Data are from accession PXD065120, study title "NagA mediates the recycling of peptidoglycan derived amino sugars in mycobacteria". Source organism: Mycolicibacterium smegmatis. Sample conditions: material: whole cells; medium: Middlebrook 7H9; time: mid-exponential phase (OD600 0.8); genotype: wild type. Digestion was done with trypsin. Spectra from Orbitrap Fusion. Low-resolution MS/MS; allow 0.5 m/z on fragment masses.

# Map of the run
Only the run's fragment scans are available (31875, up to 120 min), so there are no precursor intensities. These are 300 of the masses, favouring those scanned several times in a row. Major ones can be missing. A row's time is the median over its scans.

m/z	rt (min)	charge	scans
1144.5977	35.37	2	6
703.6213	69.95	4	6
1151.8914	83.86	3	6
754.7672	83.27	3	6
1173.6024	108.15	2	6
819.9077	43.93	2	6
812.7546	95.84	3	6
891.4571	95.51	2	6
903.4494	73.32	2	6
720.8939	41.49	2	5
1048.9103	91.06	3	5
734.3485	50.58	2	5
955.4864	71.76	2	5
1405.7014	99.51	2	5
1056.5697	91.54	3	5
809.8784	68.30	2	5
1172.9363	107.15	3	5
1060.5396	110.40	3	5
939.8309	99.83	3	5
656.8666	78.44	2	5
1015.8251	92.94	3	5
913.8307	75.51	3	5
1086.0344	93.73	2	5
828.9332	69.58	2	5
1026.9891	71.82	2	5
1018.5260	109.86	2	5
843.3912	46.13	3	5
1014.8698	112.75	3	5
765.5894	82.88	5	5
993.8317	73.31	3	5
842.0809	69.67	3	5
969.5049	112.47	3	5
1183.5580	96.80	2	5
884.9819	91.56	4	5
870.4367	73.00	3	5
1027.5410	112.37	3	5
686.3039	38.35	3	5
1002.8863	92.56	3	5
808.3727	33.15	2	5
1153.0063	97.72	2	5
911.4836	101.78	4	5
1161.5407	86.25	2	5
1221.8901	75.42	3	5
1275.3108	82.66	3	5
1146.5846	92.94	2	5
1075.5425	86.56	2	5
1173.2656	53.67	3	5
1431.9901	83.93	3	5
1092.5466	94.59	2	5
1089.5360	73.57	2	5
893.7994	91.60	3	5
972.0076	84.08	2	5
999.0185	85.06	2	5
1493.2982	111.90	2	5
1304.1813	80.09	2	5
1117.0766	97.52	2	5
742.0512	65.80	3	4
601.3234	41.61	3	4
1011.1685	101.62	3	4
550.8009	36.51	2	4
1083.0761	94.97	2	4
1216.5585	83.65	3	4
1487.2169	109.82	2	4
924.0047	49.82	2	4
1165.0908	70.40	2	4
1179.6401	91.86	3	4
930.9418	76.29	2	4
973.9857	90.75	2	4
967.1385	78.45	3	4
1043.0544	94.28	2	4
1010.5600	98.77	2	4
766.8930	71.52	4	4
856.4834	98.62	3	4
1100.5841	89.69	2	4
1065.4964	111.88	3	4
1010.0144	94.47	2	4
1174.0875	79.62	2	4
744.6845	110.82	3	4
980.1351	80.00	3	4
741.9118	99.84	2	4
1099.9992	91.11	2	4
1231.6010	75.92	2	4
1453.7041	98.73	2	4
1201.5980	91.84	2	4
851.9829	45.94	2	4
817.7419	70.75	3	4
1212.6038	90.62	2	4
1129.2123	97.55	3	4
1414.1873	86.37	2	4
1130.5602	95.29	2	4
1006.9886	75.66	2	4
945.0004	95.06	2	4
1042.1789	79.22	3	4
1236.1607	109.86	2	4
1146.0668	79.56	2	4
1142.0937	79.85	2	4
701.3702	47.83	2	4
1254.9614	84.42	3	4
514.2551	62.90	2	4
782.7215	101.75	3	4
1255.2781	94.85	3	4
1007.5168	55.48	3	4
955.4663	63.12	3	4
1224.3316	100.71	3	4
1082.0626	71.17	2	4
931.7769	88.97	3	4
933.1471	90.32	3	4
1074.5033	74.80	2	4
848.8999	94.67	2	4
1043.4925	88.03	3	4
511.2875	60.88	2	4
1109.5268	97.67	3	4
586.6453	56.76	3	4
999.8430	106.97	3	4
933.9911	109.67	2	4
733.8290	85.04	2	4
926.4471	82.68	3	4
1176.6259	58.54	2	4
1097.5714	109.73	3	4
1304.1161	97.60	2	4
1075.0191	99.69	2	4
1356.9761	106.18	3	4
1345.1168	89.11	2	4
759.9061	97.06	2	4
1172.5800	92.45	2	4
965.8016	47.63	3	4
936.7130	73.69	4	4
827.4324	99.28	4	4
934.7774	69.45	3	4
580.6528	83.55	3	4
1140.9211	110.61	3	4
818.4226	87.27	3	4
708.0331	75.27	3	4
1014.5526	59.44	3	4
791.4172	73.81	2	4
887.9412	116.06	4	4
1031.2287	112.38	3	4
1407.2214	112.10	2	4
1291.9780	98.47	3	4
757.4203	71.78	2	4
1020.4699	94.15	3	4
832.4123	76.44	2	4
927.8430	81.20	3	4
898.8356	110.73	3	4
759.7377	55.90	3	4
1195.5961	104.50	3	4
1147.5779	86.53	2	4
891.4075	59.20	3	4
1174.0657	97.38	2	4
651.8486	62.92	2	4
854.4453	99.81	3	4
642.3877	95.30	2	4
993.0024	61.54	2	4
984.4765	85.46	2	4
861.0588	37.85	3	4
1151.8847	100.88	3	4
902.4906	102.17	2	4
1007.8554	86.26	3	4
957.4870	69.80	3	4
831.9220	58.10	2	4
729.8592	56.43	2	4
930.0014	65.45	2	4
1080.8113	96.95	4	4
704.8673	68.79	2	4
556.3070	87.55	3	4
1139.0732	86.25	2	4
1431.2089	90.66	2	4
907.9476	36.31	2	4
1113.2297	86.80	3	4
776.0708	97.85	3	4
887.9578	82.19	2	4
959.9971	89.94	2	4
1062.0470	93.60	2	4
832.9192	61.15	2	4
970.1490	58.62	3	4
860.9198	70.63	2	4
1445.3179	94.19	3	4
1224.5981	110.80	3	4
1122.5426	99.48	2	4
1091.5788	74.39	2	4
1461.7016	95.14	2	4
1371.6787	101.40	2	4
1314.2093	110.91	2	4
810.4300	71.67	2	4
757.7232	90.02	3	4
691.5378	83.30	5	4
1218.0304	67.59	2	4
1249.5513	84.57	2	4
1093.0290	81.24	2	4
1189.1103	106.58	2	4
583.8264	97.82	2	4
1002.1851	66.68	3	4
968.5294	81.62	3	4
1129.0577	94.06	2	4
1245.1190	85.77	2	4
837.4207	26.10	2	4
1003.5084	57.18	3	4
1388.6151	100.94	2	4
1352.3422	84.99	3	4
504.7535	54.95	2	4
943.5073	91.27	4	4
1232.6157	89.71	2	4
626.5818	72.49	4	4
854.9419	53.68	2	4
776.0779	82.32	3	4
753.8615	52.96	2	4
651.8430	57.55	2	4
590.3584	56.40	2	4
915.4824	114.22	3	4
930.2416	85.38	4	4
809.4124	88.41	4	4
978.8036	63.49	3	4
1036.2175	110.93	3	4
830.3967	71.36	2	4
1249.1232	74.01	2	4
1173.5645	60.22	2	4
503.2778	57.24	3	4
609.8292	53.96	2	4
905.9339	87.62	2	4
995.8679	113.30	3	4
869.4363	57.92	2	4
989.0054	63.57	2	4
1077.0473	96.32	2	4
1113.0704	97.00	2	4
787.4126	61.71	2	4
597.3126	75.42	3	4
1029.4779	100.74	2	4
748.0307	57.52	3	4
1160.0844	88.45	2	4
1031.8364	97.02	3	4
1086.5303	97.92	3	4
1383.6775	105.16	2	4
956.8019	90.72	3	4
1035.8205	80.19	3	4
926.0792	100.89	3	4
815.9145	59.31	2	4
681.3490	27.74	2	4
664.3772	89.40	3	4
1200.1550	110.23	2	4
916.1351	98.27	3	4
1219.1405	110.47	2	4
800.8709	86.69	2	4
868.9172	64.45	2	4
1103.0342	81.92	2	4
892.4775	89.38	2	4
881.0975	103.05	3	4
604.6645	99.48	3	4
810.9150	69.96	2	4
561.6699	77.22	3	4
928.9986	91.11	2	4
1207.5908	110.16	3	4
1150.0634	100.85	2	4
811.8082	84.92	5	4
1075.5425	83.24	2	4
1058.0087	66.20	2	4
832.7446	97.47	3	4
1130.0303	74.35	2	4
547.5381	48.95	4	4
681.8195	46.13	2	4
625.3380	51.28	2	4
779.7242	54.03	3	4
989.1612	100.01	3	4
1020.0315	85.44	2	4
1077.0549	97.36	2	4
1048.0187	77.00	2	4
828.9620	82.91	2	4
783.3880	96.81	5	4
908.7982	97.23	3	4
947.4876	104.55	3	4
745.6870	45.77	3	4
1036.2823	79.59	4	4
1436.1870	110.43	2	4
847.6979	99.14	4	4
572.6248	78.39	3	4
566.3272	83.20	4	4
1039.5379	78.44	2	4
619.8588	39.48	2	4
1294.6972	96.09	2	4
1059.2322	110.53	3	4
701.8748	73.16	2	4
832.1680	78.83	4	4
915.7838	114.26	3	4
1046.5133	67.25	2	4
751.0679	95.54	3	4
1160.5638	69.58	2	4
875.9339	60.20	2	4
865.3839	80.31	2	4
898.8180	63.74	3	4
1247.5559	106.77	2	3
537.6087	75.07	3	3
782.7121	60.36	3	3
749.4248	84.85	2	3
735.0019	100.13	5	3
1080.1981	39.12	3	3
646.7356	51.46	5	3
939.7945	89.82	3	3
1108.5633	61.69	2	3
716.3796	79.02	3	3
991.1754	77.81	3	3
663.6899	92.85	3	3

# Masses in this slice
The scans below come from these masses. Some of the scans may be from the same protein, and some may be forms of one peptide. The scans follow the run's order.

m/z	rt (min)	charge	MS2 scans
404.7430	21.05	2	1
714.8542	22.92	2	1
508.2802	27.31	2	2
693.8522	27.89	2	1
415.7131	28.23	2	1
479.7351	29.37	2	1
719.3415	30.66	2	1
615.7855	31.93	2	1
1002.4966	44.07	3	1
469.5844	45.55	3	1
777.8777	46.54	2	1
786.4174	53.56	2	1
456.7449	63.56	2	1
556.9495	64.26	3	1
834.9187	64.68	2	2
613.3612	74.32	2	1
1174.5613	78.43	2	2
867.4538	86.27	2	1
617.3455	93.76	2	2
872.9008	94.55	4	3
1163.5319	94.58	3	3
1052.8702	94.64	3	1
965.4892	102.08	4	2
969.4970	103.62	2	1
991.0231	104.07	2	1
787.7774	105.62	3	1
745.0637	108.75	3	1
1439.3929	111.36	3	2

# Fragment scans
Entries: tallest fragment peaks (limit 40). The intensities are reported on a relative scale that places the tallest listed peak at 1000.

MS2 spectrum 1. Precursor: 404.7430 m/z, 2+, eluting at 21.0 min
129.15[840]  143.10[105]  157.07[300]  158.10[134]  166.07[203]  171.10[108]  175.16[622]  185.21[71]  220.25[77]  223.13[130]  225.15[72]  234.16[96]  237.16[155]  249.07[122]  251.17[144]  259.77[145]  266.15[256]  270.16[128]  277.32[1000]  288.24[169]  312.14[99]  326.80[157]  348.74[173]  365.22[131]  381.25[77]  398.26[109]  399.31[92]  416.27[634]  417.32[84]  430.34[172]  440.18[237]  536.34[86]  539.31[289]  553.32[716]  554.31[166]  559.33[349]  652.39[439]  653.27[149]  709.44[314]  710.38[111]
Matches:
1) VGLVQHR, probability 0.95
Matched peaks:
| m/z | ion |
|---|---|
| 129.15 | a2 |
| 157.07 | b2 |
| 175.16 | y1 |
| 270.16 | b3 |
| 312.14 | y2 |
| 326.80 | y5 2+ |
| 440.18 | y3 |
| 539.31 | y4 |
| 652.39 | y5 |
| 653.27 | y5 13C |
| 709.44 | y6 |
| 710.38 | y6 13C |

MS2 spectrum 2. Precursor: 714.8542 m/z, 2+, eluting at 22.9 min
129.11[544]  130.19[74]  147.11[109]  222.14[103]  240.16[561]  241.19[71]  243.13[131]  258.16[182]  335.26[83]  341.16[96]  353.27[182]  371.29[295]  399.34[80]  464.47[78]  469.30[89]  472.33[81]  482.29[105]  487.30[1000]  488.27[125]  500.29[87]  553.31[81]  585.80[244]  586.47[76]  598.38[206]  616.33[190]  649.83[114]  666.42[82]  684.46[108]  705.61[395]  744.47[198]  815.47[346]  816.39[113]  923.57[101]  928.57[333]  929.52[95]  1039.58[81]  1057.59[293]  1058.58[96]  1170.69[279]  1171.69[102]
Matches:
1) MQIATAATNHNTR, probability 0.70
Matched peaks:
| m/z | ion |
|---|---|
| 243.13 | b2-NH3 |
| 258.16 | y2-H2O |
| 585.80 | y11 2+ |
| 598.38 | b6-H2O |
| 616.33 | b6 |
| 649.83 | y12 2+ |
| 705.61 | precursor-H2O 2+ |
| 1039.58 | b10 |

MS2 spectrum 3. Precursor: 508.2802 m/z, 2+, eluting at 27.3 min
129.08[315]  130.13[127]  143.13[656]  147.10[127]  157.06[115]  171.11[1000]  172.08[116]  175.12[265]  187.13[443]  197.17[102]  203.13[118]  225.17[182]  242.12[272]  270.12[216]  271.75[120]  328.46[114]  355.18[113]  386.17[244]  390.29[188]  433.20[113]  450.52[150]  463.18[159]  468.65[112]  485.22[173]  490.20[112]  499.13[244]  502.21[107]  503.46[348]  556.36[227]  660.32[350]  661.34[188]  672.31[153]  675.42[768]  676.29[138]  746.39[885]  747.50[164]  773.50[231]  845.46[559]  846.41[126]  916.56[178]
Matches:
1) AVAEAAERAK, probability 0.90
Matched peaks:
| m/z | ion |
|---|---|
| 129.08 | y1-H2O |
| 143.13 | a2 |
| 147.10 | y1 |
| 171.11 | b2 |
| 242.12 | b3 |
| 485.22 | y4-H2O or a6 |
| 499.13 | precursor-H2O 2+ |
| 503.46 | y4 |
| 556.36 | y5-H2O |
| 845.46 | y8 |
| 846.41 | y8 13C |

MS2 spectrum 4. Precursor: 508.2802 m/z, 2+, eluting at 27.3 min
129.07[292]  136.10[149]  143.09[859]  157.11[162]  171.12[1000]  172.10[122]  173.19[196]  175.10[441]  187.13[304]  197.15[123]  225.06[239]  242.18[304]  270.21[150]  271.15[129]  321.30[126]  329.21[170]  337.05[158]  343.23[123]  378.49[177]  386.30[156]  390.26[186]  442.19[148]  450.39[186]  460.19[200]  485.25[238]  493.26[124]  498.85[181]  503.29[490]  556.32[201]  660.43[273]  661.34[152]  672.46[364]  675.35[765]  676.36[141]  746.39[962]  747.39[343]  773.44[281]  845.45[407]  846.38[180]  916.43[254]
The same precursor as scan 3 and at about the same time. The peaks in common include scan 3's b2, b3, y4 and y8.
Matches:
1) AVAEAAERAK, probability 0.90
Matched peaks:
| m/z | ion |
|---|---|
| 129.07 | y1-H2O |
| 143.09 | a2 |
| 171.12 | b2 |
| 242.18 | b3 |
| 343.23 | a4 |
| 442.19 | b5 |
| 485.25 | y4-H2O or a6 |
| 503.29 | y4 |
| 556.32 | y5-H2O |
| 845.45 | y8 |
| 846.38 | y8 13C |

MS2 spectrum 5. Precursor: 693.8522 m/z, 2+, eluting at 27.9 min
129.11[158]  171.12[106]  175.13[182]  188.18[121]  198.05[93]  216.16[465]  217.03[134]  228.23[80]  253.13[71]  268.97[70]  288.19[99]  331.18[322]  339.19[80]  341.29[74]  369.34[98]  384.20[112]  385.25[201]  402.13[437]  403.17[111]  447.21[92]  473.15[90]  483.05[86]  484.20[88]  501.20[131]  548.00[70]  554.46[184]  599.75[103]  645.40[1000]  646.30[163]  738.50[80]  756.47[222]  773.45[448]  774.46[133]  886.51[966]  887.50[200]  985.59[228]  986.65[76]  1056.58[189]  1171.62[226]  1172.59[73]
Matches:
1) NTDAVIQPTTGGGR, probability 0.99
Matched peaks:
| m/z | ion |
|---|---|
| 175.13 | y1 |
| 188.18 | a2 |
| 198.05 | b2-H2O |
| 216.16 | b2 |
| 331.18 | b3 |
| 384.20 | b4-H2O |
| 385.25 | b4-NH3 |
| 402.13 | b4 |
| 403.17 | b4 13C |
| 447.21 | y5 |
| 484.20 | b5-NH3 |
| 501.20 | b5 |
| 645.40 | y7 |
| 646.30 | y7 13C |
| 756.47 | y8-NH3 |
| 773.45 | y8 |
| 774.46 | y8 13C |
| 886.51 | y9 |
| 887.50 | y9 13C |
| 985.59 | y10 |
| 986.65 | y10 13C |
| 1056.58 | y11 |
| 1171.62 | y12 |
| 1172.59 | y12 13C |

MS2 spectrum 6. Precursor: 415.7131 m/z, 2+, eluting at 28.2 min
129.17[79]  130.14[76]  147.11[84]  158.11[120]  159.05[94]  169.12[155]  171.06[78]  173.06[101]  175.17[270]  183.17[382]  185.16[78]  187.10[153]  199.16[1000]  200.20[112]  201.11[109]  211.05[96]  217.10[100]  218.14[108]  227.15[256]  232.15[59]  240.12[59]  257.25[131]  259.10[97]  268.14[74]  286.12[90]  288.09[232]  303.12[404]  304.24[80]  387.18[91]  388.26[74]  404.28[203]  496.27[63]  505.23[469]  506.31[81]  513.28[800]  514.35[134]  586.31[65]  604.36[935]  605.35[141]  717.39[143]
Matches:
1) EGMPIGAR, probability 0.98
Matched peaks:
| m/z | ion |
|---|---|
| 158.11 | y1-NH3 |
| 169.12 | b2-H2O |
| 175.17 | y1 |
| 187.10 | b2 |
| 257.25 | y5 2+ |
| 286.12 | y3-NH3 |
| 303.12 | y3 |
| 496.27 | y5-NH3 |
| 513.28 | y5 |
| 514.35 | y5 13C |

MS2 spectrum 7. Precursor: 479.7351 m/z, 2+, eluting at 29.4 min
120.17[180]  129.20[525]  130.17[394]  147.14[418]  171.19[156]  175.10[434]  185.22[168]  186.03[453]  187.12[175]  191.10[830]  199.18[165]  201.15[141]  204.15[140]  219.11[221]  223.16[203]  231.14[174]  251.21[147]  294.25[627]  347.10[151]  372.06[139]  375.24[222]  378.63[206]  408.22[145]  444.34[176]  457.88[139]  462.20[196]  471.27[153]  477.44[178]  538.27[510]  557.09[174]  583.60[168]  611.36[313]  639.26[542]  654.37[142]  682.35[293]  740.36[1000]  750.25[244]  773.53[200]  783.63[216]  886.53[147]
Matches:
1) AFTTYAER, probability 0.99
Matched peaks:
| m/z | ion |
|---|---|
| 120.17 | imm. F |
| 175.10 | y1 |
| 191.10 | a2 |
| 201.15 | b2-H2O |
| 219.11 | b2 |
| 375.24 | y3 |
| 444.34 | y7 2+ |
| 538.27 | y4 |
| 639.26 | y5 |
| 740.36 | y6 |

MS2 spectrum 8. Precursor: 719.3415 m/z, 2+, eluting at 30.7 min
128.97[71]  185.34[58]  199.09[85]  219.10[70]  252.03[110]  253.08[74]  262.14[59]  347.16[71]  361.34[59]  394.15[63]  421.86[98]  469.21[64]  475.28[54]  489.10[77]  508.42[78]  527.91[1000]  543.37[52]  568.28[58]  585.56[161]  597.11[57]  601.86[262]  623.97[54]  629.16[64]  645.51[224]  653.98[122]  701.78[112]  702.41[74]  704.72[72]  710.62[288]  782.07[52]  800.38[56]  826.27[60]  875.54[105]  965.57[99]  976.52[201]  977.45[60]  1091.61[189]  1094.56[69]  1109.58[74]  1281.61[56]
Matches:
1) FAQDTTEHFVSR, probability 0.99
Matched peaks:
| m/z | ion |
|---|---|
| 219.10 | b2 |
| 262.14 | y2 |
| 347.16 | b3 |
| 361.34 | y3 |
| 489.10 | y8 2+ |
| 508.42 | y4 |
| 645.51 | y5 |
| 710.62 | precursor-H2O 2+ |
| 875.54 | y7 |
| 976.52 | y8 |
| 977.45 | y8 13C |
| 1091.61 | y9 |

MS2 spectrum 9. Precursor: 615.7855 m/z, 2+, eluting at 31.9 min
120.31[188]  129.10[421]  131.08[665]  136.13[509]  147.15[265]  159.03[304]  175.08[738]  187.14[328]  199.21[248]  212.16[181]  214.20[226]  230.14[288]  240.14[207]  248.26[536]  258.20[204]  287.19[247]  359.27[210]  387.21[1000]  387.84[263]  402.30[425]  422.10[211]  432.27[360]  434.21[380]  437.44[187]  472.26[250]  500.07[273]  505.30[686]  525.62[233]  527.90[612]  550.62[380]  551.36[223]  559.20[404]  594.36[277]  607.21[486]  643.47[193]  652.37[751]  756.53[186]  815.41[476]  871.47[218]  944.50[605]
Matches:
1) SAQEYFAGETK, probability 0.99
Matched peaks:
| m/z | ion |
|---|---|
| 120.31 | imm. F |
| 129.10 | y1-H2O |
| 131.08 | a2 |
| 136.13 | imm. Y |
| 147.15 | y1 |
| 159.03 | b2 |
| 230.14 | y2-H2O |
| 248.26 | y2 |
| 287.19 | b3 |
| 359.27 | y3-H2O |
| 434.21 | y4 |
| 505.30 | y5 |
| 652.37 | y6 |
| 815.41 | y7 |
| 944.50 | y8 |

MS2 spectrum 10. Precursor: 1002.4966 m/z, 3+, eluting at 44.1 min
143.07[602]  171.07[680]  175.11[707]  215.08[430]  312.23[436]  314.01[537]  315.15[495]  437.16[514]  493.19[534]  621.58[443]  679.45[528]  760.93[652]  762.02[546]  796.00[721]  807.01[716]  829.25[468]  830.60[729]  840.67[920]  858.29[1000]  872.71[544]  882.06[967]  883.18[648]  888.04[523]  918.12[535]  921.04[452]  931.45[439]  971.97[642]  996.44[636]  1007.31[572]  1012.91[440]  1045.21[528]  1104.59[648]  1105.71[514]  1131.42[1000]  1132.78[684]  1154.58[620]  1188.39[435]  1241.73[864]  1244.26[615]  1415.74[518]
Matches:
1) RPESYGALTEPVDPDHPYGAGHAATAVVK, probability 0.90
Matched peaks:
| m/z | ion |
|---|---|
| 796.00 | y16 2+ |
| 830.60 | b24 3+ |
| 918.12 | y27 3+ |
| 931.45 | b17 2+ |
| 996.44 | precursor-H2O 3+ |
| 1012.91 | b18 2+ |
| 1241.73 | y13 |

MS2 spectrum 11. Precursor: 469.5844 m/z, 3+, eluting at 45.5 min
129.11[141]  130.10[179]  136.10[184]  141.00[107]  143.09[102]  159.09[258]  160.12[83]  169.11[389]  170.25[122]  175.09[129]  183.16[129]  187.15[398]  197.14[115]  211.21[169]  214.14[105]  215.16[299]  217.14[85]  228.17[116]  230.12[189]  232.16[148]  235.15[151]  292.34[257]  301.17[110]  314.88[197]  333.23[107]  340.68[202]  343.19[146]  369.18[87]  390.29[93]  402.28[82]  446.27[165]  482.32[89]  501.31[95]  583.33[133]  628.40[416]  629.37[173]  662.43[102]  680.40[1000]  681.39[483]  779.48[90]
Matches:
1) VDADGGLVPHLSAR, probability 0.99
Matched peaks:
| m/z | ion |
|---|---|
| 175.09 | y1 |
| 187.15 | a2 |
| 197.14 | b2-H2O |
| 215.16 | b2 |
| 228.17 | y2-H2O |
| 292.34 | y5 2+ or y8-H2O 3+ |
| 314.88 | b7 2+ |
| 333.23 | y3 |
| 340.68 | y6 2+ |
| 390.29 | y7 2+ |
| 446.27 | y4 |
| 583.33 | y5 |
| 628.40 | b7 |
| 629.37 | b7 13C |
| 680.40 | y6 |
| 681.39 | y6 13C |
| 779.48 | y7 |

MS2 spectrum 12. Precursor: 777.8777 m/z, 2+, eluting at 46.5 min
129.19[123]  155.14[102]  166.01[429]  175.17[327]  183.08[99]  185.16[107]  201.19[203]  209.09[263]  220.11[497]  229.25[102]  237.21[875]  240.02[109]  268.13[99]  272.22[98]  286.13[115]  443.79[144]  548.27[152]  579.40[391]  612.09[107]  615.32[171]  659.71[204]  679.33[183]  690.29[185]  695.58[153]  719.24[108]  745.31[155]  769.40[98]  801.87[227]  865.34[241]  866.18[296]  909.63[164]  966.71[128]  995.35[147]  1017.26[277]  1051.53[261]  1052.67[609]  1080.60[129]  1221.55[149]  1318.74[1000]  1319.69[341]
Matches:
1) VHPGLGEWMSANTR, probability 0.99
Matched peaks:
| m/z | ion |
|---|---|
| 175.17 | y1 |
| 209.09 | a2 |
| 237.21 | b2 |
| 548.27 | y5 |
| 659.71 | y12 2+ |
| 679.33 | y6 |
| 690.29 | b7 |
| 865.34 | y7 |
| 1051.53 | y9 |
| 1221.55 | y11 |
| 1318.74 | y12 |
| 1319.69 | y12 13C |

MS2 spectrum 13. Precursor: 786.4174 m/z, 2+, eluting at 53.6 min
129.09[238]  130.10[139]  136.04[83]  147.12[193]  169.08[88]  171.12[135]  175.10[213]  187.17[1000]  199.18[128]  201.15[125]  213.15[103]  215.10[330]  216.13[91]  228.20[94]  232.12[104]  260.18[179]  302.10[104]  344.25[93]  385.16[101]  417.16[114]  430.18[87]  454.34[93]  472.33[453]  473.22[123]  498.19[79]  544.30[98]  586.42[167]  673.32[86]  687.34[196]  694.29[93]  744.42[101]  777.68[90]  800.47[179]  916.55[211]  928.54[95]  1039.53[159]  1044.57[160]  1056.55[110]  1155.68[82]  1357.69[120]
Matches:
1) TISDVQQITNPDLK, probability 0.99
Matched peaks:
| m/z | ion |
|---|---|
| 129.09 | y1-H2O |
| 147.12 | y1 |
| 187.17 | a2 |
| 215.10 | b2 |
| 260.18 | y2 |
| 302.10 | b3 |
| 417.16 | b4 |
| 454.34 | y4-H2O |
| 472.33 | y4 |
| 473.22 | y4 13C |
| 498.19 | b5-H2O |
| 586.42 | y5 |
| 687.34 | y6 |
| 744.42 | a7 |
| 777.68 | precursor-H2O 2+ |
| 800.47 | y7 |
| 928.54 | y8 |
| 1039.53 | y9-NH3 |
| 1056.55 | y9 |
| 1155.68 | y10 |
| 1357.69 | y12 |

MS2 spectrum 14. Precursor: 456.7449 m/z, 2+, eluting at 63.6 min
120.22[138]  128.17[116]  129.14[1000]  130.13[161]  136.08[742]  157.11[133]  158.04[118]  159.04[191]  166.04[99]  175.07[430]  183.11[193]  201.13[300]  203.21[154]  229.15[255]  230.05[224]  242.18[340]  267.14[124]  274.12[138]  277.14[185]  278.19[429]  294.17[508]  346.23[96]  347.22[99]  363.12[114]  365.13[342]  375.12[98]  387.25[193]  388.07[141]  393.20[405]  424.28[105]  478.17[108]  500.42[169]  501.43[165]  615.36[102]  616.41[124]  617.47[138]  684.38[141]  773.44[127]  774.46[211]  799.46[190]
Matches:
1) IDGGYLKF, probability 0.95
Matched peaks:
| m/z | ion |
|---|---|
| 120.22 | imm. F |
| 136.08 | imm. Y |
| 166.04 | y1 |
| 201.13 | a2 |
| 229.15 | b2 |
| 277.14 | y2-NH3 |
| 294.17 | y2 |
| 684.38 | y6 |
| 799.46 | y7 |

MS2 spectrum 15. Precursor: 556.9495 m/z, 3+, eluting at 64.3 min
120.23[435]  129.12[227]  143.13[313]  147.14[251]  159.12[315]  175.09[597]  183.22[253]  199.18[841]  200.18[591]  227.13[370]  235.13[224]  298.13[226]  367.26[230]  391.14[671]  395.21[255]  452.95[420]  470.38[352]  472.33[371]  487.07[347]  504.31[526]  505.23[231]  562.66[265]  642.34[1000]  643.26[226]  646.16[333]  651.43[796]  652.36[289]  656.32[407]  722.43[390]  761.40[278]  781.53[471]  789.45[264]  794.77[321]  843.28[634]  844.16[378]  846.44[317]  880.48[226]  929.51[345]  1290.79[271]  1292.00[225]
Matches:
1) RGEELGFGTAFISER, probability 0.99
Matched peaks:
| m/z | ion |
|---|---|
| 120.23 | imm. F |
| 129.12 | a1 |
| 175.09 | y1 |
| 391.14 | y3 |
| 395.21 | b7 2+ |
| 472.33 | b4 |
| 504.31 | y4 |
| 505.23 | y4 13C |
| 642.34 | b6 |
| 643.26 | b6 13C |
| 651.43 | y5 |
| 652.36 | y5 13C |
| 722.43 | y6 |
| 761.40 | a7 |
| 789.45 | b7 |
| 846.44 | b8 |
| 880.48 | y8 |
| 929.51 | b9-H2O |

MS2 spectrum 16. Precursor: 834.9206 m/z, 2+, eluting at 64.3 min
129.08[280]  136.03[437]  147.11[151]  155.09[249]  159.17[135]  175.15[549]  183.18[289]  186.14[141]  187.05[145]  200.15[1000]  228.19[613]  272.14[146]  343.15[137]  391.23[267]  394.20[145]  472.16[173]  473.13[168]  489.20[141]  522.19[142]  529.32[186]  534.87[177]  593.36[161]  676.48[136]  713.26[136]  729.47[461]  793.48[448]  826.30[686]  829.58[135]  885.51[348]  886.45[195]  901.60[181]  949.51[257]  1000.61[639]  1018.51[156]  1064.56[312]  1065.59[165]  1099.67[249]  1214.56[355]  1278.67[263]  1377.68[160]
Same neutral mass as scan 15, in a different charge state and at about the same time. The peaks in common include scan 15's b4, y1 and y3.
Matches:
1) RGEELGFGTAFISER, probability 0.90
Matched peaks:
| m/z | ion |
|---|---|
| 129.08 | a1 |
| 175.15 | y1 |
| 186.14 | a2 |
| 343.15 | b3 |
| 391.23 | y3 |
| 472.16 | b4 |
| 826.30 | precursor-H2O 2+ |
| 1000.61 | b10-H2O |
| 1018.51 | b10 |
| 1278.67 | b12 |

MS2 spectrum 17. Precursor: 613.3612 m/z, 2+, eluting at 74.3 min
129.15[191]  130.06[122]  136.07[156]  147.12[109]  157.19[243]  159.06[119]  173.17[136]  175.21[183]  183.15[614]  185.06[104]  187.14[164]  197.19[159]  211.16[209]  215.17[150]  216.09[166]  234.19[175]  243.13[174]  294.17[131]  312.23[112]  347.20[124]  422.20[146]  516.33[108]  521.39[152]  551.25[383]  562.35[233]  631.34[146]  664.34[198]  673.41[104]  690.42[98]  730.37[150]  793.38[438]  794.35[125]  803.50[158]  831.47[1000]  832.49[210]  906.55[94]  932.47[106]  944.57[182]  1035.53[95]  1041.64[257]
Matches:
1) AIPITVDEIVR, probability 0.99
Matched peaks:
| m/z | ion |
|---|---|
| 157.19 | a2 |
| 175.21 | y1 |
| 185.06 | b2 |
| 516.33 | y4 |
| 521.39 | y9 2+ |
| 631.34 | y5 |
| 730.37 | y6 |
| 831.47 | y7 |
| 832.49 | y7 13C |
| 944.57 | y8 |
| 1041.64 | y9 |

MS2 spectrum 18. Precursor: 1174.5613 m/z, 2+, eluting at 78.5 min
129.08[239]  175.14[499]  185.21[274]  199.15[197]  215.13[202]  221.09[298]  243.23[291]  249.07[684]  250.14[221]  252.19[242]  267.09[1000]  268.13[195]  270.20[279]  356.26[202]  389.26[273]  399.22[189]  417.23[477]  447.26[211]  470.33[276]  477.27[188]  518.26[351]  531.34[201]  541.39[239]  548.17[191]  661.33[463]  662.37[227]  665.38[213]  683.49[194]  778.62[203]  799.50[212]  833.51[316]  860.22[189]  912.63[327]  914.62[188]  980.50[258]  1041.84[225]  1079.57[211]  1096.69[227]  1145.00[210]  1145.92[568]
Matches:
1) EHPTAFIENTEVFGDLASSQR, probability 0.90
Matched peaks:
| m/z | ion |
|---|---|
| 175.14 | y1 |
| 249.07 | b2-H2O |
| 267.09 | b2 |
| 447.26 | b4-H2O |
| 477.27 | y4 |
| 518.26 | b5-H2O |
| 531.34 | y5-NH3 or y10-H2O 2+ |
| 548.17 | y5 |
| 661.33 | y6 |
| 662.37 | y6 13C |
| 665.38 | b6-H2O |
| 833.51 | y8 |
| 980.50 | y9 |
| 1041.84 | y19 2+ |
| 1079.57 | y10 |

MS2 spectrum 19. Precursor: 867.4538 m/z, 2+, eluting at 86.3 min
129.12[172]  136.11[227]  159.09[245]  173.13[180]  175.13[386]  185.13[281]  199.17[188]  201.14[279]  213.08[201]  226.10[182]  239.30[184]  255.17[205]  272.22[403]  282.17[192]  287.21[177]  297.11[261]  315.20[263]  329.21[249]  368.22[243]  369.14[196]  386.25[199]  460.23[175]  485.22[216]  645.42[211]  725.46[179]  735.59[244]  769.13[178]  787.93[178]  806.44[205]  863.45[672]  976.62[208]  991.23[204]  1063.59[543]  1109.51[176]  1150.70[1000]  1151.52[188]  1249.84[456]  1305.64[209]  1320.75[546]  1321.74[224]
Matches:
1) GGSLVAVSSLGAFQGMPR, probability 0.99
Matched peaks:
| m/z | ion |
|---|---|
| 175.13 | y1 |
| 185.13 | b3-NH3 |
| 255.17 | y2-NH3 |
| 272.22 | y2 |
| 287.21 | a4 |
| 297.11 | b4-H2O |
| 315.20 | b4 |
| 386.25 | a5 or y3-NH3 |
| 460.23 | y4 |
| 485.22 | b6 |
| 735.59 | y6 |
| 806.44 | y7 |
| 863.45 | y8 |
| 976.62 | y9 |
| 1063.59 | y10 |
| 1150.70 | y11 |
| 1151.52 | y11 13C |
| 1249.84 | y12 |
| 1320.75 | y13 |
| 1321.74 | y13 13C |

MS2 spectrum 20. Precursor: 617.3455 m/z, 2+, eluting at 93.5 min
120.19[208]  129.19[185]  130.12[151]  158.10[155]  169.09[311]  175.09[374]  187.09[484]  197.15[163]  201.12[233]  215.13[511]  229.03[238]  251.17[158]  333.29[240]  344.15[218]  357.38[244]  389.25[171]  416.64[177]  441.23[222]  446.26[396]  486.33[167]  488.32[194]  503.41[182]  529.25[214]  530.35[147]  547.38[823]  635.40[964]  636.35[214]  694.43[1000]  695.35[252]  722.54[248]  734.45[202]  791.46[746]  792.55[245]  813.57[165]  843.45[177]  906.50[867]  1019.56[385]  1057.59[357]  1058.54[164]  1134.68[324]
Matches:
1) VDLDGVFVTLR, probability 0.99
Matched peaks:
| m/z | ion |
|---|---|
| 120.19 | imm. F |
| 158.10 | y1-NH3 |
| 175.09 | y1 |
| 187.09 | a2 |
| 197.15 | b2-H2O |
| 215.13 | b2 |
| 389.25 | y3 |
| 488.32 | y4 |
| 635.40 | y5 |
| 636.35 | y5 13C |
| 734.45 | y6 |
| 791.46 | y7 |
| 792.55 | y7 13C |
| 906.50 | y8 |
| 1019.56 | y9 |
| 1134.68 | y10 |

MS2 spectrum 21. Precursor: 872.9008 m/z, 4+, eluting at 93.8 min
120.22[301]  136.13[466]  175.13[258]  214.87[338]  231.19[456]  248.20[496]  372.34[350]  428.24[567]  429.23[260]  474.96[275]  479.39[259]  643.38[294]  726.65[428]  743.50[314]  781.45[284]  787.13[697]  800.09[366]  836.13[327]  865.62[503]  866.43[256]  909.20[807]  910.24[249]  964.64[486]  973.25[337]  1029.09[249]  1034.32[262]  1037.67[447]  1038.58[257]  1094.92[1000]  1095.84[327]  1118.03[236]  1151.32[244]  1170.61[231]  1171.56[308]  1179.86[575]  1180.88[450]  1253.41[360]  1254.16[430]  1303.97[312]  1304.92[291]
Matches:
1) QFDGTGNYTFGLNEQSMFHEIDVDSIDRPR, probability 0.99
Matched peaks:
| m/z | ion |
|---|---|
| 120.22 | imm. F |
| 136.13 | imm. Y |
| 175.13 | y1 |
| 214.87 | y3 2+ |
| 248.20 | a2 |
| 372.34 | y6 2+ |
| 428.24 | y3 |
| 479.39 | y8 2+ |
| 726.65 | y12 2+ |
| 743.50 | y6 |
| 787.13 | y20 3+ |
| 800.09 | y13 2+ |
| 865.62 | y14 2+ |
| 909.20 | y15 2+ |
| 973.25 | y16 2+ |
| 1037.67 | y17 2+ |
| 1094.92 | y18 2+ |
| 1151.32 | y19 2+ |
| 1170.61 | y20-H2O 2+ or b11-H2O |
| 1179.86 | y20 2+ |
| 1253.41 | y21 2+ |
| 1303.97 | y22 2+ |

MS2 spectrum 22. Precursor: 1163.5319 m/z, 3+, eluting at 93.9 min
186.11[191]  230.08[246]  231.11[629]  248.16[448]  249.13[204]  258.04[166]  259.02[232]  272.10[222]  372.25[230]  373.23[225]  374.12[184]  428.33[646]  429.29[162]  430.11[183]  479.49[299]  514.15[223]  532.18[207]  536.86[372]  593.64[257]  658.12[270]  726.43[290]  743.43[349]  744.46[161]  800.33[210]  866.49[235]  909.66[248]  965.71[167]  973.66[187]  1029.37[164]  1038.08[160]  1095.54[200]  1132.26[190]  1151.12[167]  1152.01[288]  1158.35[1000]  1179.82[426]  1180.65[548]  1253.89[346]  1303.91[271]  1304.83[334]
The same neutral mass as scan 21, in a different charge state and at about the same time. Recurring here: scan 21's y3, y6, y6 2+, y8 2+, y19 2+, y20 2+ and y22 2+.
Matches:
1) QFDGTGNYTFGLNEQSMFHEIDVDSIDRPR, probability 0.90
Matched peaks:
| m/z | ion |
|---|---|
| 248.16 | a2 |
| 258.04 | b2-H2O |
| 259.02 | b2-NH3 |
| 272.10 | y2 |
| 372.25 | y6 2+ |
| 428.33 | y3 |
| 429.29 | y3 13C |
| 430.11 | b4-H2O or y7 2+ |
| 479.49 | y8 2+ |
| 532.18 | b5-NH3 |
| 536.86 | y9 2+ |
| 593.64 | y10 2+ |
| 658.12 | y11 2+ |
| 726.43 | y6-NH3 or y12 2+ |
| 743.43 | y6 |
| 744.46 | y6 13C |
| 866.49 | b8-NH3 |
| 1151.12 | y19 2+ |
| 1179.82 | y20 2+ |
| 1303.91 | y22 2+ |

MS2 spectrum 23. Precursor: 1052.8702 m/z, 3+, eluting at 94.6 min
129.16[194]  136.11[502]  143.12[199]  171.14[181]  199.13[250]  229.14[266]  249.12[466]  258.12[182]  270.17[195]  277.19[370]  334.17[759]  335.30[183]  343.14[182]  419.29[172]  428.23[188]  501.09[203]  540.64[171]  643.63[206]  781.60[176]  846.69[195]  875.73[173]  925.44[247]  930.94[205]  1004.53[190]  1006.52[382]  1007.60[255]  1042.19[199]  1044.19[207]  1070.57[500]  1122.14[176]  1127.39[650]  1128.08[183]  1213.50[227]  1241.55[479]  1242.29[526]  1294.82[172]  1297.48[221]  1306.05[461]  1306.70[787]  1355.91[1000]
Matches:
1) LYGIVEGGDLGYVEERVDADGGLVPHLSAR, probability 0.90
Matched peaks:
| m/z | ion |
|---|---|
| 136.11 | imm. Y |
| 229.14 | y2-NH3 |
| 249.12 | a2 |
| 277.19 | b2 |
| 334.17 | b3 |
| 419.29 | a4 |
| 428.23 | y4-H2O |
| 846.69 | y16 2+ |
| 925.44 | b17 2+ |
| 1006.52 | y10 |
| 1007.60 | y10 13C |
| 1042.19 | y19 2+ |
| 1070.57 | y20 2+ |
| 1127.39 | y21 2+ |
| 1213.50 | y23 2+ |
| 1241.55 | y24 2+ |
| 1306.05 | y25 2+ |
| 1355.91 | y26 2+ |

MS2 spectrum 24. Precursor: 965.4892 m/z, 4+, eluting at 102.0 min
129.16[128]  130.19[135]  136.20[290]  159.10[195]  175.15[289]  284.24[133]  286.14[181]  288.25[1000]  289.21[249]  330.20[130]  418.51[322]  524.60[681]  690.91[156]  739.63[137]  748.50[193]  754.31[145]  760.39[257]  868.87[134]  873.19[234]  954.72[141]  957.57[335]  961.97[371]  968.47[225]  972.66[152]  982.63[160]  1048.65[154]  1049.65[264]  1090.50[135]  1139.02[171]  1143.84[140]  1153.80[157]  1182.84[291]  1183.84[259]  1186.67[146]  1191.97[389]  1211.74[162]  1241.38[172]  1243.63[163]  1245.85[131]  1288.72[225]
Matches:
1) RLWQGEVIFNHDGPIGNYQVLFLDPDFREDIR, probability 0.90
Matched peaks:
| m/z | ion |
|---|---|
| 129.16 | a1 |
| 136.20 | imm. Y |
| 159.10 | imm. W |
| 175.15 | y1 |
| 288.25 | y2 |
| 418.51 | y6 2+ |
| 524.60 | y8 2+ |
| 690.91 | b11 2+ |
| 748.50 | b12 2+ |
| 982.63 | b8 |
| 1182.84 | y20 2+ |
| 1243.63 | b10 |

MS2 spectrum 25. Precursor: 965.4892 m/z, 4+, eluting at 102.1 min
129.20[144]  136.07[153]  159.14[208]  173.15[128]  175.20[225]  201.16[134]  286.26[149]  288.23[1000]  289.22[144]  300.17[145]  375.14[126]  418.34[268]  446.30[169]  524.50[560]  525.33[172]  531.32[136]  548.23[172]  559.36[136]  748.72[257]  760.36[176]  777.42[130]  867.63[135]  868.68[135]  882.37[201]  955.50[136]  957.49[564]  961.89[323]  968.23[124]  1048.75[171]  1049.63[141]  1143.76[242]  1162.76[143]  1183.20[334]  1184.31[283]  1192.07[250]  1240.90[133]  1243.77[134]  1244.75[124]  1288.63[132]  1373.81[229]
Same precursor as scan 24 and at about the same time. Recurring here: that scan's b10, b12 2+, y1, y2, y6 2+ and y8 2+.
Matches:
1) RLWQGEVIFNHDGPIGNYQVLFLDPDFREDIR, probability 0.90
Matched peaks:
| m/z | ion |
|---|---|
| 129.20 | a1 |
| 136.07 | imm. Y |
| 159.14 | imm. W |
| 175.20 | y1 |
| 288.23 | y2 |
| 418.34 | y6 2+ |
| 524.50 | y8 2+ |
| 748.72 | b12 2+ |
| 882.37 | b15 2+ or y14 2+ |
| 1162.76 | y9 or b20 2+ |
| 1243.77 | b10 |
| 1244.75 | b10 13C |

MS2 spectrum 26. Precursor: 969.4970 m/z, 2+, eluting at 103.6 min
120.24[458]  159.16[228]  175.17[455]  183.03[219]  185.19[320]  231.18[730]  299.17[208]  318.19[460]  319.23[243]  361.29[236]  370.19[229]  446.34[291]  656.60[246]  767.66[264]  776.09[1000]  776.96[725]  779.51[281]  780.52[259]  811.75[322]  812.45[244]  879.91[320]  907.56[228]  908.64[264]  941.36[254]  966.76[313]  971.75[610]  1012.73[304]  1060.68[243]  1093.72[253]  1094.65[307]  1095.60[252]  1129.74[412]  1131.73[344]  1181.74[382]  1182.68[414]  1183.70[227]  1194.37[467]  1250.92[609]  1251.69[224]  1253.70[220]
Matches:
1) IGFAPSNASWQSFVTGLR, probability 0.90
Matched peaks:
| m/z | ion |
|---|---|
| 120.24 | imm. F |
| 159.16 | imm. W |
| 175.17 | y1 |
| 318.19 | b3 |
| 361.29 | a4 |
| 446.34 | y4 |
| 779.51 | y7 |
| 907.56 | y8 |
| 1093.72 | y9 |

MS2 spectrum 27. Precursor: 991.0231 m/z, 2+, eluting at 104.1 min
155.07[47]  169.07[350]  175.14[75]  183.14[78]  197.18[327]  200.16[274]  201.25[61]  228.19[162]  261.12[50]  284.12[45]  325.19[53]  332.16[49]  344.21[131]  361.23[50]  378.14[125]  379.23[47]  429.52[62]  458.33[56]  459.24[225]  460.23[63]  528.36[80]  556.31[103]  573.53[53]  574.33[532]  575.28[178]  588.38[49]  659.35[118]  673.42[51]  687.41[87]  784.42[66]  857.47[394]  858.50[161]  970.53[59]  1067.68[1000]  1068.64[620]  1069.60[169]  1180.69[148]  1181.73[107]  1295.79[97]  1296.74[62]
Matches:
1) NIPVFDDLPLPADTANLR, probability 0.99
Matched peaks:
| m/z | ion |
|---|---|
| 175.14 | y1 |
| 200.16 | a2 |
| 228.19 | b2 |
| 325.19 | b3 |
| 556.31 | y5-H2O |
| 574.33 | y5 |
| 575.28 | y5 13C |
| 784.42 | b7-NH3 |
| 857.47 | y8 |
| 858.50 | y8 13C |
| 970.53 | y9 |
| 1067.68 | y10 |
| 1068.64 | y10 13C |
| 1180.69 | y11 |
| 1181.73 | y11 13C |
| 1295.79 | y12 |
| 1296.74 | y12 13C |

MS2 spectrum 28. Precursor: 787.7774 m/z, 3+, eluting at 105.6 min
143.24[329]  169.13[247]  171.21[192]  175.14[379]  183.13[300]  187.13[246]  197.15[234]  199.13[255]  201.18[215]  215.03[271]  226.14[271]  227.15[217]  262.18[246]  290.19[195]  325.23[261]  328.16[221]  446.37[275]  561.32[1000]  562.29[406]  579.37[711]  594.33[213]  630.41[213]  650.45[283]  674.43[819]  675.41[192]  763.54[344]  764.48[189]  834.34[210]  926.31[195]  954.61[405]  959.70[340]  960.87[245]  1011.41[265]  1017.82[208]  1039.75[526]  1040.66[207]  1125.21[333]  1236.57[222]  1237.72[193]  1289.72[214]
Matches:
1) DVLLDVADRYELPVLAPPIPR, probability 0.90
Matched peaks:
| m/z | ion |
|---|---|
| 175.14 | y1 |
| 187.13 | a2 |
| 197.15 | b2-H2O |
| 215.03 | b2 |
| 290.19 | y5 2+ |
| 328.16 | b3 |
| 561.32 | y5-H2O |
| 562.29 | y5-H2O 13C |
| 579.37 | y5 |
| 650.45 | y6 |
| 763.54 | y7 |
| 764.48 | y7 13C |
| 959.70 | y9 |
| 960.87 | y9 13C |
| 1017.82 | y18 2+ |
| 1289.72 | b11 |

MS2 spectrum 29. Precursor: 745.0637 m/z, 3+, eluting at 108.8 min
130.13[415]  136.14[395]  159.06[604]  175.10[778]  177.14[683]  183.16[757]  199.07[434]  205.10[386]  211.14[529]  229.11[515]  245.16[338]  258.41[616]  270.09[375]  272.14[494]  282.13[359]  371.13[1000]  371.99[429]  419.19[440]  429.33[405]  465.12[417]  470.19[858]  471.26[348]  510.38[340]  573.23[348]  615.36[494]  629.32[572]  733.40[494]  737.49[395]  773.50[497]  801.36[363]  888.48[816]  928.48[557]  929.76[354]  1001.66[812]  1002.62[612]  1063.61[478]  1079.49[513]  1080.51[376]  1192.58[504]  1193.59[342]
Matches:
1) HAPLPLIDAILDYWSQQPR, probability 0.99
Matched peaks:
| m/z | ion |
|---|---|
| 136.14 | imm. Y |
| 159.06 | imm. W |
| 175.10 | y1 |
| 272.14 | y2 |
| 419.19 | b4 |
| 429.33 | b8 2+ |
| 465.12 | b9 2+ |
| 615.36 | y5 |
| 629.32 | b6 |
| 801.36 | y6 |
| 928.48 | b9 |
| 1079.49 | y8 |
| 1080.51 | y8 13C |
| 1192.58 | y9 |
| 1193.59 | y9 13C |

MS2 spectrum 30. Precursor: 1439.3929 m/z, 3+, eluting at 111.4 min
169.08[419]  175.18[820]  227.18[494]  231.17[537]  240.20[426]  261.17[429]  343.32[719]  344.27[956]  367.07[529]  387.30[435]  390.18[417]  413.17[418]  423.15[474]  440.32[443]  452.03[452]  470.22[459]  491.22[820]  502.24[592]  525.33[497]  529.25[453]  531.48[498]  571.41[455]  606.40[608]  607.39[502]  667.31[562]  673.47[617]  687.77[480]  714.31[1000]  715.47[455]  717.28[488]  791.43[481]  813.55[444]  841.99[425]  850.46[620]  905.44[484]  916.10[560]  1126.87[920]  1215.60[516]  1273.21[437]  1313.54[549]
Matches:
1) TEIFILAESLGGVESLIEYPGAMTHASTAGSQLEVPDDLVR, probability 0.90
Matched peaks:
| m/z | ion |
|---|---|
| 175.18 | y1 |
| 231.17 | b2 |
| 344.27 | b3 |
| 387.30 | y3 |
| 491.22 | b4 |
| 502.24 | y4 |
| 714.31 | y6 |
| 715.47 | y6 13C |
| 717.28 | b6 |
| 813.55 | y7 |
| 1126.87 | y22 2+ |

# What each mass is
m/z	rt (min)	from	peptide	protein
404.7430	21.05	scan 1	VGLVQHR	Hydrolase, carbon-nitrogen family protein (A0QPL8)
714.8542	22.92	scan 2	MQIATAATNHNTR (uncertain)	Luciferase-like domain-containing protein (A0QUL2), if the peptide is right
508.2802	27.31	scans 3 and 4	AVAEAAERAK	MSMEG_5792
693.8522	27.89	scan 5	NTDAVIQPTTGGGR	3-keto-5-aminohexanoate cleavage enzyme (A0R5Z8)
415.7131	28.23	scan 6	EGMPIGAR	rplE
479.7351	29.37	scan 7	AFTTYAER	Mannitol dehydrogenase (I7G880)
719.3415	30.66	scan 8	FAQDTTEHFVSR	L-carnitine dehydratase/bile acid-inducible protein F (I7F7P9)
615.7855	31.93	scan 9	SAQEYFAGETK	Ferric iron-binding periplasmic protein of ABC transporter (A0QYF1)
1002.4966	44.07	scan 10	RPESYGALTEPVDPDHPYGAGHAATAVVK	Hydrolase, carbon-nitrogen family protein (A0QPL8)
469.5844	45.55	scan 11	VDADGGLVPHLSAR	MSMEG_5792
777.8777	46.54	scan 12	VHPGLGEWMSANTR	Mannitol dehydrogenase (I7G880)
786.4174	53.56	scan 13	TISDVQQITNPDLK	Soj/para-related protein (I7FHW4)
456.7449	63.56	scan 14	IDGGYLKF	2-deoxy-D-gluconate 3-dehydrogenase (A0QXP6)
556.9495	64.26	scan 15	RGEELGFGTAFISER	Luciferase-like domain-containing protein (A0QUL2)
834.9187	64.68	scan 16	RGEELGFGTAFISER	Luciferase-like domain-containing protein (A0QUL2)
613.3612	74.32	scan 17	AIPITVDEIVR	3-keto-5-aminohexanoate cleavage enzyme (A0R5Z8)
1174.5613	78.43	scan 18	EHPTAFIENTEVFGDLASSQR	Mannitol dehydrogenase (I7G880)
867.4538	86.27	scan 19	GGSLVAVSSLGAFQGMPR	2-deoxy-D-gluconate 3-dehydrogenase (A0QXP6)
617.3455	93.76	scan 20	VDLDGVFVTLR	2-deoxy-D-gluconate 3-dehydrogenase (A0QXP6)
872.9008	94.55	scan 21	QFDGTGNYTFGLNEQSMFHEIDVDSIDRPR	rplE
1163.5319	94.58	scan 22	QFDGTGNYTFGLNEQSMFHEIDVDSIDRPR	rplE
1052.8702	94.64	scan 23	LYGIVEGGDLGYVEERVDADGGLVPHLSAR	MSMEG_5792
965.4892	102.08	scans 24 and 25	RLWQGEVIFNHDGPIGNYQVLFLDPDFREDIR	Luciferase-like domain-containing protein (A0QUL2)
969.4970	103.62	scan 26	IGFAPSNASWQSFVTGLR	Ferric iron-binding periplasmic protein of ABC transporter (A0QYF1)
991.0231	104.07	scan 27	NIPVFDDLPLPADTANLR	MSMEG_5792
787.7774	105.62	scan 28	DVLLDVADRYELPVLAPPIPR	Soj/para-related protein (I7FHW4)
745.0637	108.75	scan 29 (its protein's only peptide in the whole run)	HAPLPLIDAILDYWSQQPR	NAD dependent epimerase/dehydratase family protein (A0QZI2) (rests on one peptide)
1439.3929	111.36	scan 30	TEIFILAESLGGVESLIEYPGAMTHASTAGSQLEVPDDLVR	-

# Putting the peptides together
- Scans 1 and 10: 2 peptides of Hydrolase, carbon-nitrogen family protein (MSMEG_0443, A0QPL8). These scans cover residues 25-31 and 302-330 of its 330 residues.
- Scans 3, 4, 11, 23 and 27: 4 peptides of Peroxynitrite isomerase 2 (MSMEG_5792, A0R4D2). These scans cover residues 16-25, 31-48 and 183-212 of its 218 residues.
- Scans 5 and 17: 2 peptides of 3-keto-5-aminohexanoate cleavage enzyme (MSMEG_6373, A0R5Z8). These scans cover residues 27-37 and 79-92 of its 312 residues.
- Scans 6, 21 and 22: 2 peptides of Large ribosomal subunit protein uL5 (rplE, A0QSG1). These scans cover residues 88-95 and 128-157 of its 187 residues.
- Scans 7, 12 and 18: 3 peptides of Mannitol dehydrogenase (MSMEI_5426, I7G880). These scans cover residues 206-227 and 447-467 of its 493 residues.
- Scans 9 and 26: 2 peptides of Ferric iron-binding periplasmic protein of ABC transporter (MSMEG_3636, A0QYF1). These scans cover residues 170-187 and 291-301 of its 349 residues.
- Scans 13 and 28: 2 peptides of Soj/para-related protein (MSMEI_1886, I7FHW4). These scans cover residues 167-180 and 198-218 of its 269 residues.
- Scans 14, 19 and 20: 3 peptides of 2-deoxy-D-gluconate 3-dehydrogenase (MSMEG_3379, A0QXP6). These scans cover residues 123-133, 145-162 and 254-261 of its 261 residues.
- Scans 15, 16, 24 and 25: 2 peptides of Luciferase-like domain-containing protein (MSMEG_2249, A0QUL2). These scans cover residues 60-74 and 160-191 of its 376 residues. Scan 2 may belong here too.